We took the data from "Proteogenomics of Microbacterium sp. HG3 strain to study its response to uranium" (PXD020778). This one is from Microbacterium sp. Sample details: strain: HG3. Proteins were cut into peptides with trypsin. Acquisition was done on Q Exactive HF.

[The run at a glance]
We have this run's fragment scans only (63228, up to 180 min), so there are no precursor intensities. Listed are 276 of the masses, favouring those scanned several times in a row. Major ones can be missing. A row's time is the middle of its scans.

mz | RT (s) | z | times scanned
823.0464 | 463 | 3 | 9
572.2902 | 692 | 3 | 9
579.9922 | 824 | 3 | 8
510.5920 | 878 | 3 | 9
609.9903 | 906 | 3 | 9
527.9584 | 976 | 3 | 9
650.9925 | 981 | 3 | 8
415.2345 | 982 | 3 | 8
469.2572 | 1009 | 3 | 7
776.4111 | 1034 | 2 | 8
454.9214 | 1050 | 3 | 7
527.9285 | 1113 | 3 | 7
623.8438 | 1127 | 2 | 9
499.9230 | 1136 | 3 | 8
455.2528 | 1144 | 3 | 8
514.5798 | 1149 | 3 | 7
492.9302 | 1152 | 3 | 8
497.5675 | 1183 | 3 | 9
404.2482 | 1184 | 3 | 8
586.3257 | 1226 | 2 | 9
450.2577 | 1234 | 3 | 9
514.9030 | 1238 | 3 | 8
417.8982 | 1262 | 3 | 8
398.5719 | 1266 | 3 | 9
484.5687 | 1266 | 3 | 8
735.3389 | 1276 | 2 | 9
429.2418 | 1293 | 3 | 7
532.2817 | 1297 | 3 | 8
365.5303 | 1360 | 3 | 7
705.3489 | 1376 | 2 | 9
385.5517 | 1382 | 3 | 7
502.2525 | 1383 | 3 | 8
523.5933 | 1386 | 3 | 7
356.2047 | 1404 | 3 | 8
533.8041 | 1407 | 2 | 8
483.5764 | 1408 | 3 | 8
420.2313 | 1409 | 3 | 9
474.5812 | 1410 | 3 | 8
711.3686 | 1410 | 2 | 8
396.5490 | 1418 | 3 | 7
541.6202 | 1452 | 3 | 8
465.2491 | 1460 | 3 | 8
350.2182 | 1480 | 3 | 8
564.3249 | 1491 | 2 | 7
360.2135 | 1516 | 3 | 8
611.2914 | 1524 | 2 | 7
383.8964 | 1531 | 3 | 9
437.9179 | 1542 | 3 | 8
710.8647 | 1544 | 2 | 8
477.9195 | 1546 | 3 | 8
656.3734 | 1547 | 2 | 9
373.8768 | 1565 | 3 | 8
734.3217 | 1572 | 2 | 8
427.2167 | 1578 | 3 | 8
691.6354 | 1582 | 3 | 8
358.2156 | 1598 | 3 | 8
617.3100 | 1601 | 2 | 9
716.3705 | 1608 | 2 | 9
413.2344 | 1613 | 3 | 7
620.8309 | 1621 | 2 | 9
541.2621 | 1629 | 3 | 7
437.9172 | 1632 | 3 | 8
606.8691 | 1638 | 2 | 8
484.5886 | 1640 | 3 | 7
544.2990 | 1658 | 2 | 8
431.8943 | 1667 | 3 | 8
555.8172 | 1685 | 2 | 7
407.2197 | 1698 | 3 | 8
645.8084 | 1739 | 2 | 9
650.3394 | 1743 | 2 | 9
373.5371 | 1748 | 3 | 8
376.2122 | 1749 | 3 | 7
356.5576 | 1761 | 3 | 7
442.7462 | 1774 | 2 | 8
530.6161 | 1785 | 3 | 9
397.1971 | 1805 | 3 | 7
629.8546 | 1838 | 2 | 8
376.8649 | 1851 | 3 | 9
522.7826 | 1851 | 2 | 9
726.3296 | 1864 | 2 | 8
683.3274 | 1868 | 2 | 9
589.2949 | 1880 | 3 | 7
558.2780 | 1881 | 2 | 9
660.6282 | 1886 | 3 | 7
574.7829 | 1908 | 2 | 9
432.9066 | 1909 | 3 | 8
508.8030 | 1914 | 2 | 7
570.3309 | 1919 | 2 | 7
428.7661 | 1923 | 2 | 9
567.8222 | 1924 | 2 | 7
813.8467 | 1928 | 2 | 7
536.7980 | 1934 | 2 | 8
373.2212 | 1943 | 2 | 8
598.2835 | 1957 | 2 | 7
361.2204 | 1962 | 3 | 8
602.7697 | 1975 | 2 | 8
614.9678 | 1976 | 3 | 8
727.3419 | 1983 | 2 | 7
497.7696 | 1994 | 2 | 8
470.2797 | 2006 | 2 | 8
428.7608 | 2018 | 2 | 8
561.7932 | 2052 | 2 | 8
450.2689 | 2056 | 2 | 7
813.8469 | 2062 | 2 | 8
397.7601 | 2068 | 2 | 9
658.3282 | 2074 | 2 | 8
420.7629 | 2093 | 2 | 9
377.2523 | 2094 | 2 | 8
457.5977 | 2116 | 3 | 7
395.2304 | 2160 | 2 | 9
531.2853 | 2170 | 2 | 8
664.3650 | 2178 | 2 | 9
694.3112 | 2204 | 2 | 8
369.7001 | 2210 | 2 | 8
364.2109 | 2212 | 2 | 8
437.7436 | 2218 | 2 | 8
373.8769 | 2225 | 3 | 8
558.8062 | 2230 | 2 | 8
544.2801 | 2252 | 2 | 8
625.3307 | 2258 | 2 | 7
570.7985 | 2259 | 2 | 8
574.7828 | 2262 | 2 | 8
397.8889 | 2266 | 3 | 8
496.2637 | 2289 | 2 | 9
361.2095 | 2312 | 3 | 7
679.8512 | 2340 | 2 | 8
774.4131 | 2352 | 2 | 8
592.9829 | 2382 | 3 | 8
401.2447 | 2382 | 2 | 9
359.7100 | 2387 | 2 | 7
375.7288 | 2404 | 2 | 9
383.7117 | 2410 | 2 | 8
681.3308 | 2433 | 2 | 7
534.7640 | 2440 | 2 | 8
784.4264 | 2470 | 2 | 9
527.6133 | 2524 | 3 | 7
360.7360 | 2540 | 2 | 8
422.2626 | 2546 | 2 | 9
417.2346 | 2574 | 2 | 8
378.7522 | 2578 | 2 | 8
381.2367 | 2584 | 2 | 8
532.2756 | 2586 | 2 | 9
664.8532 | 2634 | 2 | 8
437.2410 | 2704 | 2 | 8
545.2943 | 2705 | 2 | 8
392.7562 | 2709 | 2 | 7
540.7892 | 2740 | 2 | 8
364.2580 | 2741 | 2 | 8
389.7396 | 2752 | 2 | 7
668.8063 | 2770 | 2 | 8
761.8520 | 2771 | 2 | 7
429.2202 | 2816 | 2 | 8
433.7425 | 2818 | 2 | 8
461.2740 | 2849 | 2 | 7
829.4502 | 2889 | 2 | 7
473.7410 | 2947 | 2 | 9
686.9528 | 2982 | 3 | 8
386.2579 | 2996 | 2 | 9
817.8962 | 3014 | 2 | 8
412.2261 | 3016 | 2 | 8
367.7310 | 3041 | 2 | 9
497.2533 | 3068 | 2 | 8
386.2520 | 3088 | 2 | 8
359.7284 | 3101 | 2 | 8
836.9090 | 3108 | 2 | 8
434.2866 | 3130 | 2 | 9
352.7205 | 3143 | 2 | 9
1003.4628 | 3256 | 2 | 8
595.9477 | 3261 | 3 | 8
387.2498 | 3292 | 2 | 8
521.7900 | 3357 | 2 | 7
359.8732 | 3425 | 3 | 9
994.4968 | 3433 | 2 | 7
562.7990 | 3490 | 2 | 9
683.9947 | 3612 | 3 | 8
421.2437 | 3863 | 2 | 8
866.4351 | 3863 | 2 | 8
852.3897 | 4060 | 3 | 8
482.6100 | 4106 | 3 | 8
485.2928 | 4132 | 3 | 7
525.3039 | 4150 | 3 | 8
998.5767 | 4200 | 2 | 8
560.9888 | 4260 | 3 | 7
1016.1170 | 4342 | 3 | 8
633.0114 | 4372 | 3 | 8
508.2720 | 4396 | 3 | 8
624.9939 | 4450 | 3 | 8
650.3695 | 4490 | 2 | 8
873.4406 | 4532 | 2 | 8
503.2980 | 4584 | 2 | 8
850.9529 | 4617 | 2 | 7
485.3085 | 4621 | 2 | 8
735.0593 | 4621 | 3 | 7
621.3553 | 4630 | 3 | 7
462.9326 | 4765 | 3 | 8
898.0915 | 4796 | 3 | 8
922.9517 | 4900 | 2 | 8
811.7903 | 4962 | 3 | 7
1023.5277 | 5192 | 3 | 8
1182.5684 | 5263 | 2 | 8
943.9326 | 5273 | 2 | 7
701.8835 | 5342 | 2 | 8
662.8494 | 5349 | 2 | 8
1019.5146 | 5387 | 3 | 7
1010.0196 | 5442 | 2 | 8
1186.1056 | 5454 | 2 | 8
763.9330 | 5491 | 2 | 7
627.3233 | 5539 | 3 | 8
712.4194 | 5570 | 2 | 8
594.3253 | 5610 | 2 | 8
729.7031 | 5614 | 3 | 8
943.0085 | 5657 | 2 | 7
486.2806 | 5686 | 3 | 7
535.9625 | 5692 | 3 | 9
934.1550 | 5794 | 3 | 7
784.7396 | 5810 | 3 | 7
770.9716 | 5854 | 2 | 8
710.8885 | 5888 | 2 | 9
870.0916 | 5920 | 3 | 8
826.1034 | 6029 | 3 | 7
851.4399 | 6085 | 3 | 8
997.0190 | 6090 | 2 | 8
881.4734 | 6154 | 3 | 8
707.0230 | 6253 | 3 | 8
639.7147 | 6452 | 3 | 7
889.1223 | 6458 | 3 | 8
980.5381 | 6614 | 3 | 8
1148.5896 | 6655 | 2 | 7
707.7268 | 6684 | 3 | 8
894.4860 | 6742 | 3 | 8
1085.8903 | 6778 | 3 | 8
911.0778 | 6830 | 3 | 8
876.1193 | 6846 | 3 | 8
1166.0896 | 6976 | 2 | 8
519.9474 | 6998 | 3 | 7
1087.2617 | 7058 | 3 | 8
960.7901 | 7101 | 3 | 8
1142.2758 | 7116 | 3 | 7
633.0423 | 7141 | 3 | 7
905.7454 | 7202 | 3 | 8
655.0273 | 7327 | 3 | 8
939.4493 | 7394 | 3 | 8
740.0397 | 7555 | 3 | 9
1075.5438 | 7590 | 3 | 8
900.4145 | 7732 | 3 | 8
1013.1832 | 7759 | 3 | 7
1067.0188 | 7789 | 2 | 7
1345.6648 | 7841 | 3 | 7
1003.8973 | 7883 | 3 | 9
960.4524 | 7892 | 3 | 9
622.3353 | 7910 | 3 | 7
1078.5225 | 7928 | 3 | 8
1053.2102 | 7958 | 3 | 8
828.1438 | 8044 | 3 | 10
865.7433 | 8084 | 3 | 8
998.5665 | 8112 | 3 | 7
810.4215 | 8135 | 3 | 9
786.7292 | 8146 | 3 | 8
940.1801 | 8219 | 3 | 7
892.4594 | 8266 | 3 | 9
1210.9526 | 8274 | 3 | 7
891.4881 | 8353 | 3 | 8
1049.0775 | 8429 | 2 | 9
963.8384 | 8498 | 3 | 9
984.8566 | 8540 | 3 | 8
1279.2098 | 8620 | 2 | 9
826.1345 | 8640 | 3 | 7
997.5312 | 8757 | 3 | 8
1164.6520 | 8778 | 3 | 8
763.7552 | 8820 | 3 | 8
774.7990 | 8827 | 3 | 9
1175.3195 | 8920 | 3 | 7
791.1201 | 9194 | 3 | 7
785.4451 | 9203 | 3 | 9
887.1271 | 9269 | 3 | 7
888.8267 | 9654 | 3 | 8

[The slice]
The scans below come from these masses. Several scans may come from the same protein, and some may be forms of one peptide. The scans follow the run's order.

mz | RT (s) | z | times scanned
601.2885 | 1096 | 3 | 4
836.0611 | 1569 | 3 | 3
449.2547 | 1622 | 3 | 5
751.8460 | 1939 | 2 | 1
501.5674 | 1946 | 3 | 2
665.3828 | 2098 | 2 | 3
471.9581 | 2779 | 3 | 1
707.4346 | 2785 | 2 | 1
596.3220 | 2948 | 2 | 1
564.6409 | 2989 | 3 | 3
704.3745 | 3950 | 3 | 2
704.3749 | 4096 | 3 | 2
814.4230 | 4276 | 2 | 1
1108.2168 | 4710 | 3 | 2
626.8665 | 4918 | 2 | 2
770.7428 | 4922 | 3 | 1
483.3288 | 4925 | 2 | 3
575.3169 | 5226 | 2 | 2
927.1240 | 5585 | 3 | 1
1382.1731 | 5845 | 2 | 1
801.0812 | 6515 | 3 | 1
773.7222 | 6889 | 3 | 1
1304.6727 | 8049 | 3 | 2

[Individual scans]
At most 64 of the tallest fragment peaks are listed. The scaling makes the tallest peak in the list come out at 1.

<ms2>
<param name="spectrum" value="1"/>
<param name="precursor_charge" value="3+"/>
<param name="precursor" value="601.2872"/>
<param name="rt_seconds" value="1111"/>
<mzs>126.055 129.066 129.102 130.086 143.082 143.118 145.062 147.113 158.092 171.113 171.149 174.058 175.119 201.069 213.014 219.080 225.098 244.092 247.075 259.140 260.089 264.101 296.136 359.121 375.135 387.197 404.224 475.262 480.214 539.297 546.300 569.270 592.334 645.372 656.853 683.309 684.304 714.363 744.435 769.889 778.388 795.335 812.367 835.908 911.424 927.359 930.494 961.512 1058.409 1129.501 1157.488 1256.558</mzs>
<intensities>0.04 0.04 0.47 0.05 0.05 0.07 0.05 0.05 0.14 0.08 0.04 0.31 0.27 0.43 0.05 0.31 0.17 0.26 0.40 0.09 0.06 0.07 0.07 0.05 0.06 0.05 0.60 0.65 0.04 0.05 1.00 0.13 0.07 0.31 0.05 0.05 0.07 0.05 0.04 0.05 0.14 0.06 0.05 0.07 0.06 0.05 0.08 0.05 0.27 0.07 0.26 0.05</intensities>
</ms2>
Peptide: MDQDEPRGEVVAAGATR - very high, 99%
Protein: Preprotein translocase subunit SecE (secE, A0ACD4B3L8, Microbacterium maritypicum)
Assigned peaks: 129.066 int(AG), 143.082 int(AA), 143.118 int(VA-CO), 158.092 y1-NH3, 171.113 int(VA), 175.119 y1, 219.080 a2, 244.092 int(DQ), 247.075 b2, 259.140 y2-NH3, 359.121 int(DQD), 375.135 b3, 387.197 y4-NH3, 404.224 y4, 475.262 y5, 539.297 int(PRGEV), 546.300 y6, 592.334 y12++, 645.372 y7, 656.853 y13++, 714.363 y14++, 744.435 y8, 769.889 y15-NH3++, 778.388 y15++, 835.908 y16++, 930.494 y10, 1058.409 b9, 1129.501 a10, 1157.488 b10, 1256.558 b11

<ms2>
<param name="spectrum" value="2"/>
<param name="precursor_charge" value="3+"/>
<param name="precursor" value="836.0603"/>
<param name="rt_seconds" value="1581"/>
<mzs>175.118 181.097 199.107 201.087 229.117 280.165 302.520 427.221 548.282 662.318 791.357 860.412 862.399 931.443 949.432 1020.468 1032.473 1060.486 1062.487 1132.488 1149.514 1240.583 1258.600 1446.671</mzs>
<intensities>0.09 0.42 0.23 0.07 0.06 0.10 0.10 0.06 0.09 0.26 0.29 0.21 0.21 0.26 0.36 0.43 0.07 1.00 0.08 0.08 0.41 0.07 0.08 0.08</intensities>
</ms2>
Peptide: STGERDTIAEPTVEASAENGTTNR - very high, 99%
Assigned peaks: 175.118 y1, 181.097 int(PT-H2O), 199.107 int(PT), 201.087 int(AE), 229.117 int(VE), 548.282 y5, 662.318 y6, 791.357 y7, 860.412 b8, 862.399 y8, 931.443 b9, 949.432 y9, 1020.468 y10, 1060.486 b10, 1132.488 y11-NH3, 1149.514 y11, 1240.583 b12-H2O, 1258.600 b12, 1446.671 y14

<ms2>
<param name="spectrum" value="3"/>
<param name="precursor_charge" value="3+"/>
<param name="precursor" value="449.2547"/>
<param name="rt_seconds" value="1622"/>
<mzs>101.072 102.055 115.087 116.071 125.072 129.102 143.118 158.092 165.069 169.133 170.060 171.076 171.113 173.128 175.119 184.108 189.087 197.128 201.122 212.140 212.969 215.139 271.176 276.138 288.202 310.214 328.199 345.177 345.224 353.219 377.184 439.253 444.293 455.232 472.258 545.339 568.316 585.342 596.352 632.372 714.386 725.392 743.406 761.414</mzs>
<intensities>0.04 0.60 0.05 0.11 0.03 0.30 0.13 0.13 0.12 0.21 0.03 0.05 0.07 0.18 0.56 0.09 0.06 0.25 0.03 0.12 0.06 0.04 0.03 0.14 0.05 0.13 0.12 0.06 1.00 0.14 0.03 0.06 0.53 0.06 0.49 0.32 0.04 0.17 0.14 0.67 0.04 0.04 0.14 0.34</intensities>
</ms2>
Peptide: M(+15.99)KPVIESTVGIR - very high, 98%
Assigned peaks: 102.055 Imm-E, 143.118 int(GI-CO), 158.092 y1-NH3, 169.133 int(PV-CO), 171.076 int(ST-H2O), 171.113 int(GI), 173.128 int(TV-CO), 175.119 y1, 189.087 int(ST), 197.128 int(PV), 201.122 int(TV), 212.140 b2-CH4SO, 271.176 y2-NH3, 276.138 b2, 288.202 y2, 310.214 int(PVI), 328.199 y3-NH3, 345.177 int(STVG), 345.224 y3, 439.253 int(PVIE), 444.293 y4, 455.232 b4-NH3, 472.258 b4, 545.339 y5, 568.316 b5-NH3, 585.342 b5, 632.372 y6, 714.386 b6, 743.406 y7-H2O, 761.414 y7

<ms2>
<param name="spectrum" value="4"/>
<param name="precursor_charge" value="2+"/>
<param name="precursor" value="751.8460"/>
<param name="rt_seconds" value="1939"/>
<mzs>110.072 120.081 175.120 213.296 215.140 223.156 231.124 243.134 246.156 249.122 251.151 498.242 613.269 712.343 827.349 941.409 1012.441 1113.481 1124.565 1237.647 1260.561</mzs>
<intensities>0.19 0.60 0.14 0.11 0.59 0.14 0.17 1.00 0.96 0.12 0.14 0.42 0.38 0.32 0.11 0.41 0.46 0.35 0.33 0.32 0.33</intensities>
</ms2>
Peptide: LEFTANDVDHDAR - very high, 99%
Protein: Septation protein SepH (sepH, A0ACD4BB07, Microbacterium maritypicum)
Assigned peaks: 110.072 Imm-H, 120.081 Imm-F, 175.120 y1, 215.140 a2, 243.134 b2, 246.156 y2, 249.122 int(FT), 498.242 y4, 613.269 y5, 712.343 y6, 941.409 y8, 1012.441 y9, 1113.481 y10, 1260.561 y11

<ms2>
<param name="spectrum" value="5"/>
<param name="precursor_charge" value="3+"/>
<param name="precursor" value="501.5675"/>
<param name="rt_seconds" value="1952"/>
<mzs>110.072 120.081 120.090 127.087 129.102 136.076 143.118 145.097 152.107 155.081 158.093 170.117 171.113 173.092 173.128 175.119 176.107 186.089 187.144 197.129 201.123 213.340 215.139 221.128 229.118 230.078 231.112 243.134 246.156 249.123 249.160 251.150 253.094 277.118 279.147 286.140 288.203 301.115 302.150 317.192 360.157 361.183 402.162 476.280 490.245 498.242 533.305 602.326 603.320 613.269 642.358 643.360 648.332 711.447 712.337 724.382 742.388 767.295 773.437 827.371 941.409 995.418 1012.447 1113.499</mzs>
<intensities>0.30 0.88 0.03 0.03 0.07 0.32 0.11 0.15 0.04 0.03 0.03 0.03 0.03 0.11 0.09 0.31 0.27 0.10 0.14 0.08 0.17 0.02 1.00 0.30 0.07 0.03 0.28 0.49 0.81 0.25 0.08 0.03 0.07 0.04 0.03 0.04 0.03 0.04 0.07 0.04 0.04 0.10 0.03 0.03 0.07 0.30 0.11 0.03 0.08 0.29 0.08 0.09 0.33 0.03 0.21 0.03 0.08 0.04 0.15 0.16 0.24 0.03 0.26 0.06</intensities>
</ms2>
Same neutral mass as scan 4, at another charge and at about the same time. Shared peaks include that scan's y1, y2, y4, y5, y6, y8, y9 and y10.
Peptide: LEFTANDVDHDAR - very high, 99%
Protein: Septation protein SepH (sepH, A0ACD4BB07, Microbacterium maritypicum)
Assigned peaks: 110.072 Imm-H, 120.081 Imm-F, 145.097 int(TA-CO), 155.081 int(TA-H2O), 158.093 y1-NH3, 173.092 int(TA), 175.119 y1, 186.089 int(AN), 215.139 a2, 221.128 int(FT-CO), 230.078 int(ND), 231.112 int(FT-H2O), 243.134 b2, 246.156 y2, 249.123 int(FT), 253.094 int(DH), 277.118 int(EF), 301.115 int(AND), 361.183 y3, 402.162 int(TAND), 498.242 y4, 613.269 y5, 712.337 y6, 827.371 y7, 941.409 y8, 995.418 y9-NH3, 1012.447 y9, 1113.499 y10

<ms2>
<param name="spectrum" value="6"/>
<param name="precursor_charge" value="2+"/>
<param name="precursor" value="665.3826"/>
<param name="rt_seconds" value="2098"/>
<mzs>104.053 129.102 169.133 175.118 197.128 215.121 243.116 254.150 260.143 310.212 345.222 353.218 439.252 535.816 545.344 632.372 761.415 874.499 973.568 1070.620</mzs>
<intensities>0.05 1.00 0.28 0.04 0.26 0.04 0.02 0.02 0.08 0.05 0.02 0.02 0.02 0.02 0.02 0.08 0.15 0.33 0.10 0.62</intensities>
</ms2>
Relative to scan 3, this peptide measures about 15.99 Da lighter. The peaks in common include scan 3's y1, y3, y5, y6 and y7. Shifted by that mass: scan 3's b2 to 260.143.
Peptide: MKPVIESTVGIR - very high, 99%
Assigned peaks: 104.053 Imm-M, 169.133 int(PV-CO), 175.118 y1, 197.128 int(PV), 243.116 b2-NH3, 260.143 b2, 310.212 int(PVI), 345.222 y3, 439.252 int(PVIE), 535.816 y10++, 545.344 y5, 632.372 y6, 761.415 y7, 874.499 y8, 973.568 y9, 1070.620 y10

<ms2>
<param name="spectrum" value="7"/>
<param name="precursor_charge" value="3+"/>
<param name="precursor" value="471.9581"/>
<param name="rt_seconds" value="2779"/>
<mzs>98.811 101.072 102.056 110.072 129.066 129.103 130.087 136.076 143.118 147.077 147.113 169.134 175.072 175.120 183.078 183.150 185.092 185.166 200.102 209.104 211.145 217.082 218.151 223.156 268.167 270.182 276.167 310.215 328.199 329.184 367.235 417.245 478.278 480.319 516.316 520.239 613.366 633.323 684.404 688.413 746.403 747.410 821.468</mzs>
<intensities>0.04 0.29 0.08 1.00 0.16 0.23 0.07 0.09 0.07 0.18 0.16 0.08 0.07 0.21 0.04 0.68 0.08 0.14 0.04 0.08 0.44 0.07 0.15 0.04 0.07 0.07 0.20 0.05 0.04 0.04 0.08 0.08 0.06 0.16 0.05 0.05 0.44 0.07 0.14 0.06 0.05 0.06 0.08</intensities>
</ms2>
Peptide: LPLVGIHAPVAQAK - very high, 99%
Assigned peaks: 101.072 Imm-Q, 110.072 Imm-H, 129.103 y1-H2O, 130.087 y1-NH3, 147.113 y1, 183.150 a2, 200.102 int(AQ), 209.104 int(HA), 211.145 b2, 218.151 y2, 268.167 int(APV), 270.182 int(LVG), 310.215 int(PLV), 328.199 y3-H2O, 329.184 y3-NH3, 367.235 int(PLVG), 417.245 y4, 480.319 b5, 516.316 y5, 613.366 y6, 684.404 y7, 821.468 y8

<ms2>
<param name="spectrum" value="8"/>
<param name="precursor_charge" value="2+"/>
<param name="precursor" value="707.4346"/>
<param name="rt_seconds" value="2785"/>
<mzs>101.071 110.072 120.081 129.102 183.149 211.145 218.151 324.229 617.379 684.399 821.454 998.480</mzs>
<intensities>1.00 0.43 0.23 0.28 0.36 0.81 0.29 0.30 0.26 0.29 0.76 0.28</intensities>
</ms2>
Same neutral mass as scan 7, at another charge and at about the same time. Shared peaks include scan 7's b2, y2, y7 and y8.
Peptide: LPLVGIHAPVAQAK - high, 90%
Assigned peaks: 101.071 Imm-Q, 110.072 Imm-H, 129.102 y1-H2O, 183.149 a2, 211.145 b2, 218.151 y2, 324.229 b3, 617.379 int(PLVGIH), 684.399 y7, 821.454 y8

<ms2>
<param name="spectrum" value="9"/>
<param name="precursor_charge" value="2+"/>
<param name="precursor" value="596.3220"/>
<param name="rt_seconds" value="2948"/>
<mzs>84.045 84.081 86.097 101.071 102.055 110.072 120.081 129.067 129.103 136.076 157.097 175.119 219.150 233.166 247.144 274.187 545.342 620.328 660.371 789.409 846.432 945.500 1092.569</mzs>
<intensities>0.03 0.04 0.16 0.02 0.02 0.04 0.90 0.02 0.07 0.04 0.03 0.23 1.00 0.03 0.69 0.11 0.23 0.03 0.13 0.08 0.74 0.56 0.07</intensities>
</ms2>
Peptide: VFVGEDGTLVR - very high, 99%
Assigned peaks: 84.045 Imm-E-H2O, 86.097 Imm-L/I, 102.055 Imm-E, 120.081 Imm-F, 129.103 int(VG-CO), 157.097 int(VG), 175.119 y1, 219.150 a2, 247.144 b2, 274.187 y2, 545.342 y5, 660.371 y6, 789.409 y7, 846.432 y8, 945.500 y9, 1092.569 y10

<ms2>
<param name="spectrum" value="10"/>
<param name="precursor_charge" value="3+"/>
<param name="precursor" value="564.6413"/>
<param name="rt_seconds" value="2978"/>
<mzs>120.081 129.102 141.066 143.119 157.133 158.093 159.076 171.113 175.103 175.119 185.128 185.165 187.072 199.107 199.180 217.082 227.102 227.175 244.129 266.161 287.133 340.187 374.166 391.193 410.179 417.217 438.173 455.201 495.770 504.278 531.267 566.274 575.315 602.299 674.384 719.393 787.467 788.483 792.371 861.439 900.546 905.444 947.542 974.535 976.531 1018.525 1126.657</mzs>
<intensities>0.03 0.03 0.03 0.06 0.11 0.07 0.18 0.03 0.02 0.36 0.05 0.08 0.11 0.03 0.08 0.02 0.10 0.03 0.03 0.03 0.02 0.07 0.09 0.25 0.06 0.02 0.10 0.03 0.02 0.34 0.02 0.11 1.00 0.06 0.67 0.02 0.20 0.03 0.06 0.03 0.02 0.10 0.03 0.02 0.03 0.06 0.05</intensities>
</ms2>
Peptide: DANHKPELLVALSER - very high, 98%
Assigned peaks: 143.119 int(VA-CO), 158.093 y1-NH3, 159.076 a2, 171.113 int(VA), 175.119 y1, 187.072 b2, 199.107 int(PE-CO), 199.180 int(LL-CO), 217.082 int(SE), 227.102 int(PE), 227.175 int(LL), 244.129 y4-NH3++, 266.161 int(HK), 287.133 y2-NH3, 340.187 int(PEL), 374.166 y3-NH3, 391.193 y3, 410.179 a4, 438.173 b4, 504.278 y4, 566.274 b5, 575.315 y5, 674.384 y6, 787.467 y7, 792.371 b7, 900.546 y8, 905.444 b8, 1018.525 b9, 1126.657 y10
Looks chimeric with: LAEDRYLIIANAGNR, charge 3, m/z 563.64; its peaks: 185.128 b2, 417.217 y4, 531.267 y5, 602.299 y6, 974.535 b8

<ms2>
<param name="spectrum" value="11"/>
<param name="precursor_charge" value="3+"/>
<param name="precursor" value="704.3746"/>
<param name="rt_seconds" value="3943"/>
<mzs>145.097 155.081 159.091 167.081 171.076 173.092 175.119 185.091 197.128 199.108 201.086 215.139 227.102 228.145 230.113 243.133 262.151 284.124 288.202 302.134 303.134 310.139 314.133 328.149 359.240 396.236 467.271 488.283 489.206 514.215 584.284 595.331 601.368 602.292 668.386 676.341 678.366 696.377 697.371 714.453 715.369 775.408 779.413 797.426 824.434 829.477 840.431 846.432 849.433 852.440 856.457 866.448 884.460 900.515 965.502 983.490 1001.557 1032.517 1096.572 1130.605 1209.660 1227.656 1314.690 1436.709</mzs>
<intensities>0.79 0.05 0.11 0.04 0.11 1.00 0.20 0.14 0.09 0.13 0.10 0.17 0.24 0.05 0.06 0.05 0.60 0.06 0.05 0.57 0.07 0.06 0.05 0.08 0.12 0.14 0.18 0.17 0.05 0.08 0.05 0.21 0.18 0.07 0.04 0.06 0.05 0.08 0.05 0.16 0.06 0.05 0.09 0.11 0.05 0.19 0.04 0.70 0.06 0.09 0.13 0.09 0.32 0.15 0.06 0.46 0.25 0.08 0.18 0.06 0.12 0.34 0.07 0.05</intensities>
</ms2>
Peptide: RAPAAQTTSPETADLLEALR - very high, 99%
Protein: Septation protein SepH (sepH, A0ACD4BB07, Microbacterium maritypicum)
Assigned peaks: 175.119 y1, 228.145 b2, 284.124 int(ETA-H2O), 288.202 y2, 302.134 int(ETA), 310.139 int(PET-H2O), 314.133 int(SPE), 328.149 int(PET), 359.240 y3, 396.236 b4, 467.271 b5, 488.283 y4, 514.215 int(PETAD), 595.331 b6, 601.368 y5, 668.386 a7, 678.366 b7-H2O, 696.377 b7, 714.453 y6, 779.413 b8-H2O, 797.426 b8, 829.477 y7, 849.433 y16-H2O++, 856.457 a9, 866.448 b9-H2O, 884.460 b9, 900.515 y8, 1001.557 y9, 1130.605 y10, 1227.656 y11, 1314.690 y12
Looks chimeric with: TAGFDAAVFEGPAR, charge 2, m/z 704.85; its peaks: 173.092 b2, 230.113 b3, 676.341 y6, 775.408 y7, 1032.517 y10

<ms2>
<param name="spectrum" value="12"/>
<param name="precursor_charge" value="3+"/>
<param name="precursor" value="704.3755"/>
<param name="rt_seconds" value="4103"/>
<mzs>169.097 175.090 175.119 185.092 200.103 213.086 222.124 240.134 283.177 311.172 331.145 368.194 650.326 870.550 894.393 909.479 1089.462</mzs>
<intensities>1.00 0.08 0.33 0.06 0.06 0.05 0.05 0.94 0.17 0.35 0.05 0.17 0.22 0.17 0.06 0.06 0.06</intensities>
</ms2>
Peptide: APAAQTTSPETADLLEALRR - high, 90%
Protein: Septation protein SepH (sepH, A0ACD4BB07, Microbacterium maritypicum)
Assigned peaks: 169.097 b2, 175.119 y1, 185.092 int(SP), 200.103 int(AQ), 222.124 b3-H2O, 240.134 b3, 283.177 a4, 311.172 b4, 368.194 int(PAAQ), 870.550 y7

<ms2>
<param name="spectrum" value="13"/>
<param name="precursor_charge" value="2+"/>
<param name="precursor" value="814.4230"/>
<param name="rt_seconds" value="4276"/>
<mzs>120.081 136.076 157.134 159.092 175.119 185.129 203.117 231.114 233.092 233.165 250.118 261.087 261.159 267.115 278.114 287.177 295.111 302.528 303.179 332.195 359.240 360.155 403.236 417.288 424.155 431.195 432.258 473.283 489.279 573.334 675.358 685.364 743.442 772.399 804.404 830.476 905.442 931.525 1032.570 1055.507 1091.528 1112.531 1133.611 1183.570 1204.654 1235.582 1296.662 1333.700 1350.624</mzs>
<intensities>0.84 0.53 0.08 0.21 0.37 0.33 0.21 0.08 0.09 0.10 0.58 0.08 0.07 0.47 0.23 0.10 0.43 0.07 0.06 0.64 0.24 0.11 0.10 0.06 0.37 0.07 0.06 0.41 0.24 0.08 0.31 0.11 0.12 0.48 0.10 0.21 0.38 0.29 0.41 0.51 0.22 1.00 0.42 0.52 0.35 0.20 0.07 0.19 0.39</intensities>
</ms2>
Peptide: LAFLAGPADSPDGLQR - very high, 99%
Protein: LacI family transcriptional regulator (NMQ05_12705, A0ACD4B3A1, Microbacterium maritypicum)
Assigned peaks: 120.081 Imm-F, 157.134 a2, 175.119 y1, 185.129 b2, 233.165 int(FL-CO), 261.159 int(FL), 303.179 y2, 332.195 b3, 403.236 int(AFLA), 473.283 y4, 573.334 b6, 685.364 y6, 772.399 y7, 1055.507 y10, 1112.531 y11, 1183.570 y12, 1296.662 y13
Looks chimeric with: NYDGSWTEWGSAVR, charge 2, m/z 814.36; its peaks: 278.114 b2, 432.258 y4, 489.279 y5, 675.358 y6, 804.404 y7, 905.442 y8, 1091.528 y9, 1235.582 y11

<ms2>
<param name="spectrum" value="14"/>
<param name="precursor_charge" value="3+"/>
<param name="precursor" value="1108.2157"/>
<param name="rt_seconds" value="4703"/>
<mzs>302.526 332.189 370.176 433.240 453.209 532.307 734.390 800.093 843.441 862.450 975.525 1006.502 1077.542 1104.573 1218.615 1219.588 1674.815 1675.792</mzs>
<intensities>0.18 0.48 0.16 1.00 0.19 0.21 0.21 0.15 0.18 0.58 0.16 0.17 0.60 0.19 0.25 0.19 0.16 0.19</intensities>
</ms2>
Peptide: unassigned

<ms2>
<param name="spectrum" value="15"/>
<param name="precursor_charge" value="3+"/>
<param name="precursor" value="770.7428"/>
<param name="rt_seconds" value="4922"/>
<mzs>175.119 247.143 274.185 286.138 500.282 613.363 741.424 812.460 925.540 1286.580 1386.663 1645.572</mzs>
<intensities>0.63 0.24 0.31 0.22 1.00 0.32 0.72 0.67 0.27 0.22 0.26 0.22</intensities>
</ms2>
Peptide: AVDVSGVHEFSTGVIAQLPEVR - high, 90%
Protein: Lrp/AsnC family transcriptional regulator (F6W70_17145, A0AAD3ZXV6, Microbacterium maritypicum)
Assigned peaks: 175.119 y1, 274.185 y2, 286.138 b3, 500.282 y4, 613.363 y5, 741.424 y6, 812.460 y7, 925.540 y8, 1286.580 b13

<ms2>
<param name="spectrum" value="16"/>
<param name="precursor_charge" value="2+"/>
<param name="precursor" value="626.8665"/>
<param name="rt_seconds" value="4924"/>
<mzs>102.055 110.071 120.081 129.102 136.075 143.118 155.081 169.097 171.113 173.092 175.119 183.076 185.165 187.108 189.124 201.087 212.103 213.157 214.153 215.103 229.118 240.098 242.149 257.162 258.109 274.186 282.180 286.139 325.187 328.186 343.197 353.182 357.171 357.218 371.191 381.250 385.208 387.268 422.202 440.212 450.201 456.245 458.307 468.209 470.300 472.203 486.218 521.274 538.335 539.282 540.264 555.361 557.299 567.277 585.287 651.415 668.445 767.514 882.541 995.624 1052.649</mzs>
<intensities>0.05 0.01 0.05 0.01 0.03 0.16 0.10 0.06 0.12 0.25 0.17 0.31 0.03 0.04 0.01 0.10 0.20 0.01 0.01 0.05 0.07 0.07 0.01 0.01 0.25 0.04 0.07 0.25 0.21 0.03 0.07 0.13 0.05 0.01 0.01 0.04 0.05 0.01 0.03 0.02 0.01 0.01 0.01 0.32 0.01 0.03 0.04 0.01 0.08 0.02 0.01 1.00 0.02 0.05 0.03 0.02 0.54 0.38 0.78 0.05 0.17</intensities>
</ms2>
Peptide: EAGLDVIPAIVR - very high, 99%
Assigned peaks: 102.055 a1, 143.118 int(GL-CO), 169.097 int(PA), 171.113 int(GL), 173.092 a2, 175.119 y1, 183.076 b2-H2O, 187.108 int(DV-CO), 201.087 b2, 215.103 int(DV), 229.118 int(LD), 240.098 b3-H2O, 242.149 int(AGL), 257.162 y2-NH3, 258.109 b3, 274.186 y2, 282.180 int(IPA), 286.139 int(GLD), 328.186 int(LDV), 343.197 a4, 353.182 b4-H2O, 371.191 b4, 381.250 int(VIPA), 385.208 int(GLDV), 387.268 y3, 458.307 y4, 468.209 b5-H2O, 486.218 b5, 538.335 y5-NH3, 555.361 y5, 567.277 b6-H2O, 585.287 b6, 651.415 y6-NH3, 668.445 y6, 767.514 y7, 882.541 y8, 995.624 y9, 1052.649 y10

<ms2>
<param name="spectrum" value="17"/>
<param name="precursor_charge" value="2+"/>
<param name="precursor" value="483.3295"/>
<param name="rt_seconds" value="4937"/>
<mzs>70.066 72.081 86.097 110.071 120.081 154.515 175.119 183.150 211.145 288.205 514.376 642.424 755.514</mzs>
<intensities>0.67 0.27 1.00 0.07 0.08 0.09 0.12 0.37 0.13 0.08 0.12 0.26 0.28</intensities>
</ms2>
Peptide: LPLQILLR - very high, 99%
Protein: LacI family transcriptional regulator (NMQ05_12705, A0ACD4B3A1, Microbacterium maritypicum)
Assigned peaks: 70.066 Imm-P, 86.097 Imm-L/I, 175.119 y1, 183.150 a2, 211.145 b2, 288.205 y2, 514.376 y4, 642.424 y5, 755.514 y6

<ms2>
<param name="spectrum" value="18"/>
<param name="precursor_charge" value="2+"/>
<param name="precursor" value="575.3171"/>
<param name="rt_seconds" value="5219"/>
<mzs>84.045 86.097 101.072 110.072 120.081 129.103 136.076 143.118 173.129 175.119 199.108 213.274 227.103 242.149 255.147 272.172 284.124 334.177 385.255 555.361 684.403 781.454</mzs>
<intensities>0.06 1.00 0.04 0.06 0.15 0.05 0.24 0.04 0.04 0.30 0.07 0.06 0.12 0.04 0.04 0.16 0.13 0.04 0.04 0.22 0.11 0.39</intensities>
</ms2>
Peptide: (-17.03)-QGSLPEGLIPR - very high, 99%
Protein: Septation protein SepH (sepH, A0ACD4BB07, Microbacterium maritypicum)
Assigned peaks: 84.045 a1, 86.097 Imm-L/I, 101.072 Imm-Q, 175.119 y1, 199.108 int(PE-CO), 227.103 int(PE), 255.147 y2-NH3, 272.172 y2, 284.124 int(PEG), 385.255 y3, 555.361 y5, 684.403 y6, 781.454 y7

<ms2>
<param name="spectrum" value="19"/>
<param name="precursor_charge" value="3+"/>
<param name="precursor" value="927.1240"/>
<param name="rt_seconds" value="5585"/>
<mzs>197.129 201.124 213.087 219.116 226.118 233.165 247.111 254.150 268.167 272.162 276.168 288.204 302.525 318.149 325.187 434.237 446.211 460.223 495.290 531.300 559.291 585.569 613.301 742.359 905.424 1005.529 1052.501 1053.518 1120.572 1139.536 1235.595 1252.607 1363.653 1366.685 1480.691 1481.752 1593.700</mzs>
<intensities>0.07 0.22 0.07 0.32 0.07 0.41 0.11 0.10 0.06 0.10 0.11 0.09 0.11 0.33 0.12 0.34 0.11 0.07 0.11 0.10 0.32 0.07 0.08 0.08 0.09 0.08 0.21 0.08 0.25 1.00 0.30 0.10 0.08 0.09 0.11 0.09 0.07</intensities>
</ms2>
Peptide: M(+15.99)VAAGLPDFGPVQNNISFNDEIGTTR - high, 90%
Assigned peaks: 197.129 int(PV), 201.124 int(IS), 213.087 int(PD), 219.116 a2, 247.111 b2, 254.150 b3-CH4SO, 268.167 int(GLP), 272.162 int(IGT), 276.168 y2, 318.149 b3, 325.187 b4-CH4SO, 434.237 y4, 446.211 b5, 495.290 b6-CH4SO, 531.300 a6, 559.291 b6, 613.301 int(PDFGPV), 905.424 y8, 1052.501 y9, 1139.536 y10, 1235.595 y11-NH3, 1252.607 y11, 1480.691 y13

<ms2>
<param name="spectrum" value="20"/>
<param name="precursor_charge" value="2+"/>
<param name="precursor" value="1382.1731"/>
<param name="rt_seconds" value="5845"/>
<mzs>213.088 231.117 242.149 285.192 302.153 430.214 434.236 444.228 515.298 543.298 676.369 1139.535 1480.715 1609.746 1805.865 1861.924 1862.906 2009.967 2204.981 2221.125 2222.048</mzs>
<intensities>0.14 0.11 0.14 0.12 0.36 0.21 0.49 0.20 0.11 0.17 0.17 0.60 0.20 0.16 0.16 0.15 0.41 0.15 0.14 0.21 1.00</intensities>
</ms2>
Compared with scan 19, this peptide measures about 16.02 Da lighter. Recurring here: that scan's y4, y10 and y13.
Peptide: MVAAGLPDFGPVQNNISFNDEIGTTR - high, 90%
Assigned peaks: 213.088 int(PD), 231.117 b2, 242.149 int(VAA), 302.153 b3, 430.214 b5, 434.236 y4, 543.298 b6, 676.369 y6, 1139.535 y10, 1480.715 y13, 1861.924 y17

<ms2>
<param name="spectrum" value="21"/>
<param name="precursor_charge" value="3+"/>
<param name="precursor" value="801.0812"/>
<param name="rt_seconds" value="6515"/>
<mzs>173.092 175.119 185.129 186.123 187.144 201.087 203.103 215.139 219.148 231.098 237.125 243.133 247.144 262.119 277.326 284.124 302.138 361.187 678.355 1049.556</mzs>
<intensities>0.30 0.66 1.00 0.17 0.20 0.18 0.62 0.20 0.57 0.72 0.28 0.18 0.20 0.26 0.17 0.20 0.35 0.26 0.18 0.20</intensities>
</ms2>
Peptide: no confident match

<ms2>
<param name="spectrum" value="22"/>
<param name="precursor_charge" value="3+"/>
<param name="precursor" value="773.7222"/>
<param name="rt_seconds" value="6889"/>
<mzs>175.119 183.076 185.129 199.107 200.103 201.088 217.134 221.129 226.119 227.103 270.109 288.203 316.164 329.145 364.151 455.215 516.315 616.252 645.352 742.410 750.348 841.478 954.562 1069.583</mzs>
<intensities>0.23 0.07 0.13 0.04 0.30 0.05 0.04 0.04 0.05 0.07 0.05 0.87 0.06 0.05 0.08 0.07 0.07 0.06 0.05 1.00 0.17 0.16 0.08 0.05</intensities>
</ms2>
Peptide: AQESAEPFAATFDLVPEIDIR - very high, 99%
Assigned peaks: 175.119 y1, 183.076 b2-NH3, 199.107 int(EP-CO), 200.103 b2, 201.088 int(AE), 227.103 int(EP), 288.203 y2, 316.164 int(PFA), 329.145 b3, 364.151 int(TFD), 455.215 int(PEID), 516.315 y4, 616.252 b6, 645.352 y5, 742.410 y6, 841.478 y7, 954.562 y8, 1069.583 y9

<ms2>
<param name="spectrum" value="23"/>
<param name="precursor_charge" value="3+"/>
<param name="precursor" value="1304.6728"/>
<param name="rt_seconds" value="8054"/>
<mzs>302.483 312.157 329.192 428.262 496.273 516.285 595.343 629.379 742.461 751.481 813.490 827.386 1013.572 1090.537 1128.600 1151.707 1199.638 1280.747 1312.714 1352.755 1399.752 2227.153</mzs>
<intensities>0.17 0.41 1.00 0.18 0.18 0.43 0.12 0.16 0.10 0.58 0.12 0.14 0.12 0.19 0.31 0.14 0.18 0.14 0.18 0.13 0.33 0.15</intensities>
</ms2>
Peptide: FVEGGSVWEVPVDIAVPSATQNEVSLADAEALIANGVR with an M+2 precursor - moderate, 80%; or FVEGGSVWEVPVDIAVPSATQN(+0.98)EVSLADAEALIANGVR with an M+1 precursor - very low, 10%
Either deamidation, or the instrument picked a heavier isotope.
Assigned peaks (first sequence): 312.157 int(PVD), 496.273 int(PVDIA), 516.285 y5, 595.343 int(PVDIAV), 629.379 y6, 742.461 y7, 813.490 y8, 1013.572 y10, 1090.537 b10, 1128.600 y11, 1199.638 y12, 1312.714 y13, 1399.752 y14

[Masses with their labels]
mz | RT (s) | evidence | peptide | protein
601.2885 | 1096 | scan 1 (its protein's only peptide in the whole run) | MDQDEPRGEVVAAGATR | secE (rests on one peptide)
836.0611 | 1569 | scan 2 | STGERDTIAEPTVEASAENGTTNR | -
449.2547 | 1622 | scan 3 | M(+15.99)KPVIESTVGIR | -
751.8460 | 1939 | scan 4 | LEFTANDVDHDAR | sepH
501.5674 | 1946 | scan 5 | LEFTANDVDHDAR | sepH
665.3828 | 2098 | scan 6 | MKPVIESTVGIR | -
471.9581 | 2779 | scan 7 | LPLVGIHAPVAQAK | -
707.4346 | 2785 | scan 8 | LPLVGIHAPVAQAK | -
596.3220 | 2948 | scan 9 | VFVGEDGTLVR | -
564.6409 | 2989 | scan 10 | DANHKPELLVALSER | -
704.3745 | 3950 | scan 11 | RAPAAQTTSPETADLLEALR | sepH
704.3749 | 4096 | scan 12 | APAAQTTSPETADLLEALRR | sepH
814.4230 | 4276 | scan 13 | LAFLAGPADSPDGLQR | LacI family transcriptional regulator (A0ACD4B3A1)
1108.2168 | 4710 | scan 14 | unknown | -
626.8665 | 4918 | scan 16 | EAGLDVIPAIVR | -
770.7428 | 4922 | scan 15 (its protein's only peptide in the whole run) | AVDVSGVHEFSTGVIAQLPEVR | Lrp/AsnC family transcriptional regulator (A0AAD3ZXV6) (rests on one peptide)
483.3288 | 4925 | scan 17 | LPLQILLR | LacI family transcriptional regulator (A0ACD4B3A1)
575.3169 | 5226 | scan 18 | (-17.03)-QGSLPEGLIPR | sepH
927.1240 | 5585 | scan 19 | M(+15.99)VAAGLPDFGPVQNNISFNDEIGTTR | -
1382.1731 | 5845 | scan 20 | MVAAGLPDFGPVQNNISFNDEIGTTR | -
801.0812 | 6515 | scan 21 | unknown | -
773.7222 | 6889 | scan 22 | AQESAEPFAATFDLVPEIDIR | -
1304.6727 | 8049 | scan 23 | FVEGGSVWEVPVDIAVPSATQNEVSLADAEALIANGVR with an M+2 precursor (uncertain) | -

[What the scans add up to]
- Scans 4, 5, 11, 12 and 18: 4 peptides of Septation protein SepH (sepH, A0ACD4BB07, Microbacterium maritypicum). These scans cover residues 149-161, 184-194 and 250-270 of its 349 residues.
- Scans 13 and 17: 2 peptides of LacI family transcriptional regulator (NMQ05_12705, A0ACD4B3A1, Microbacterium maritypicum). These scans cover residues 215-230 and 354-361 of its 368 residues.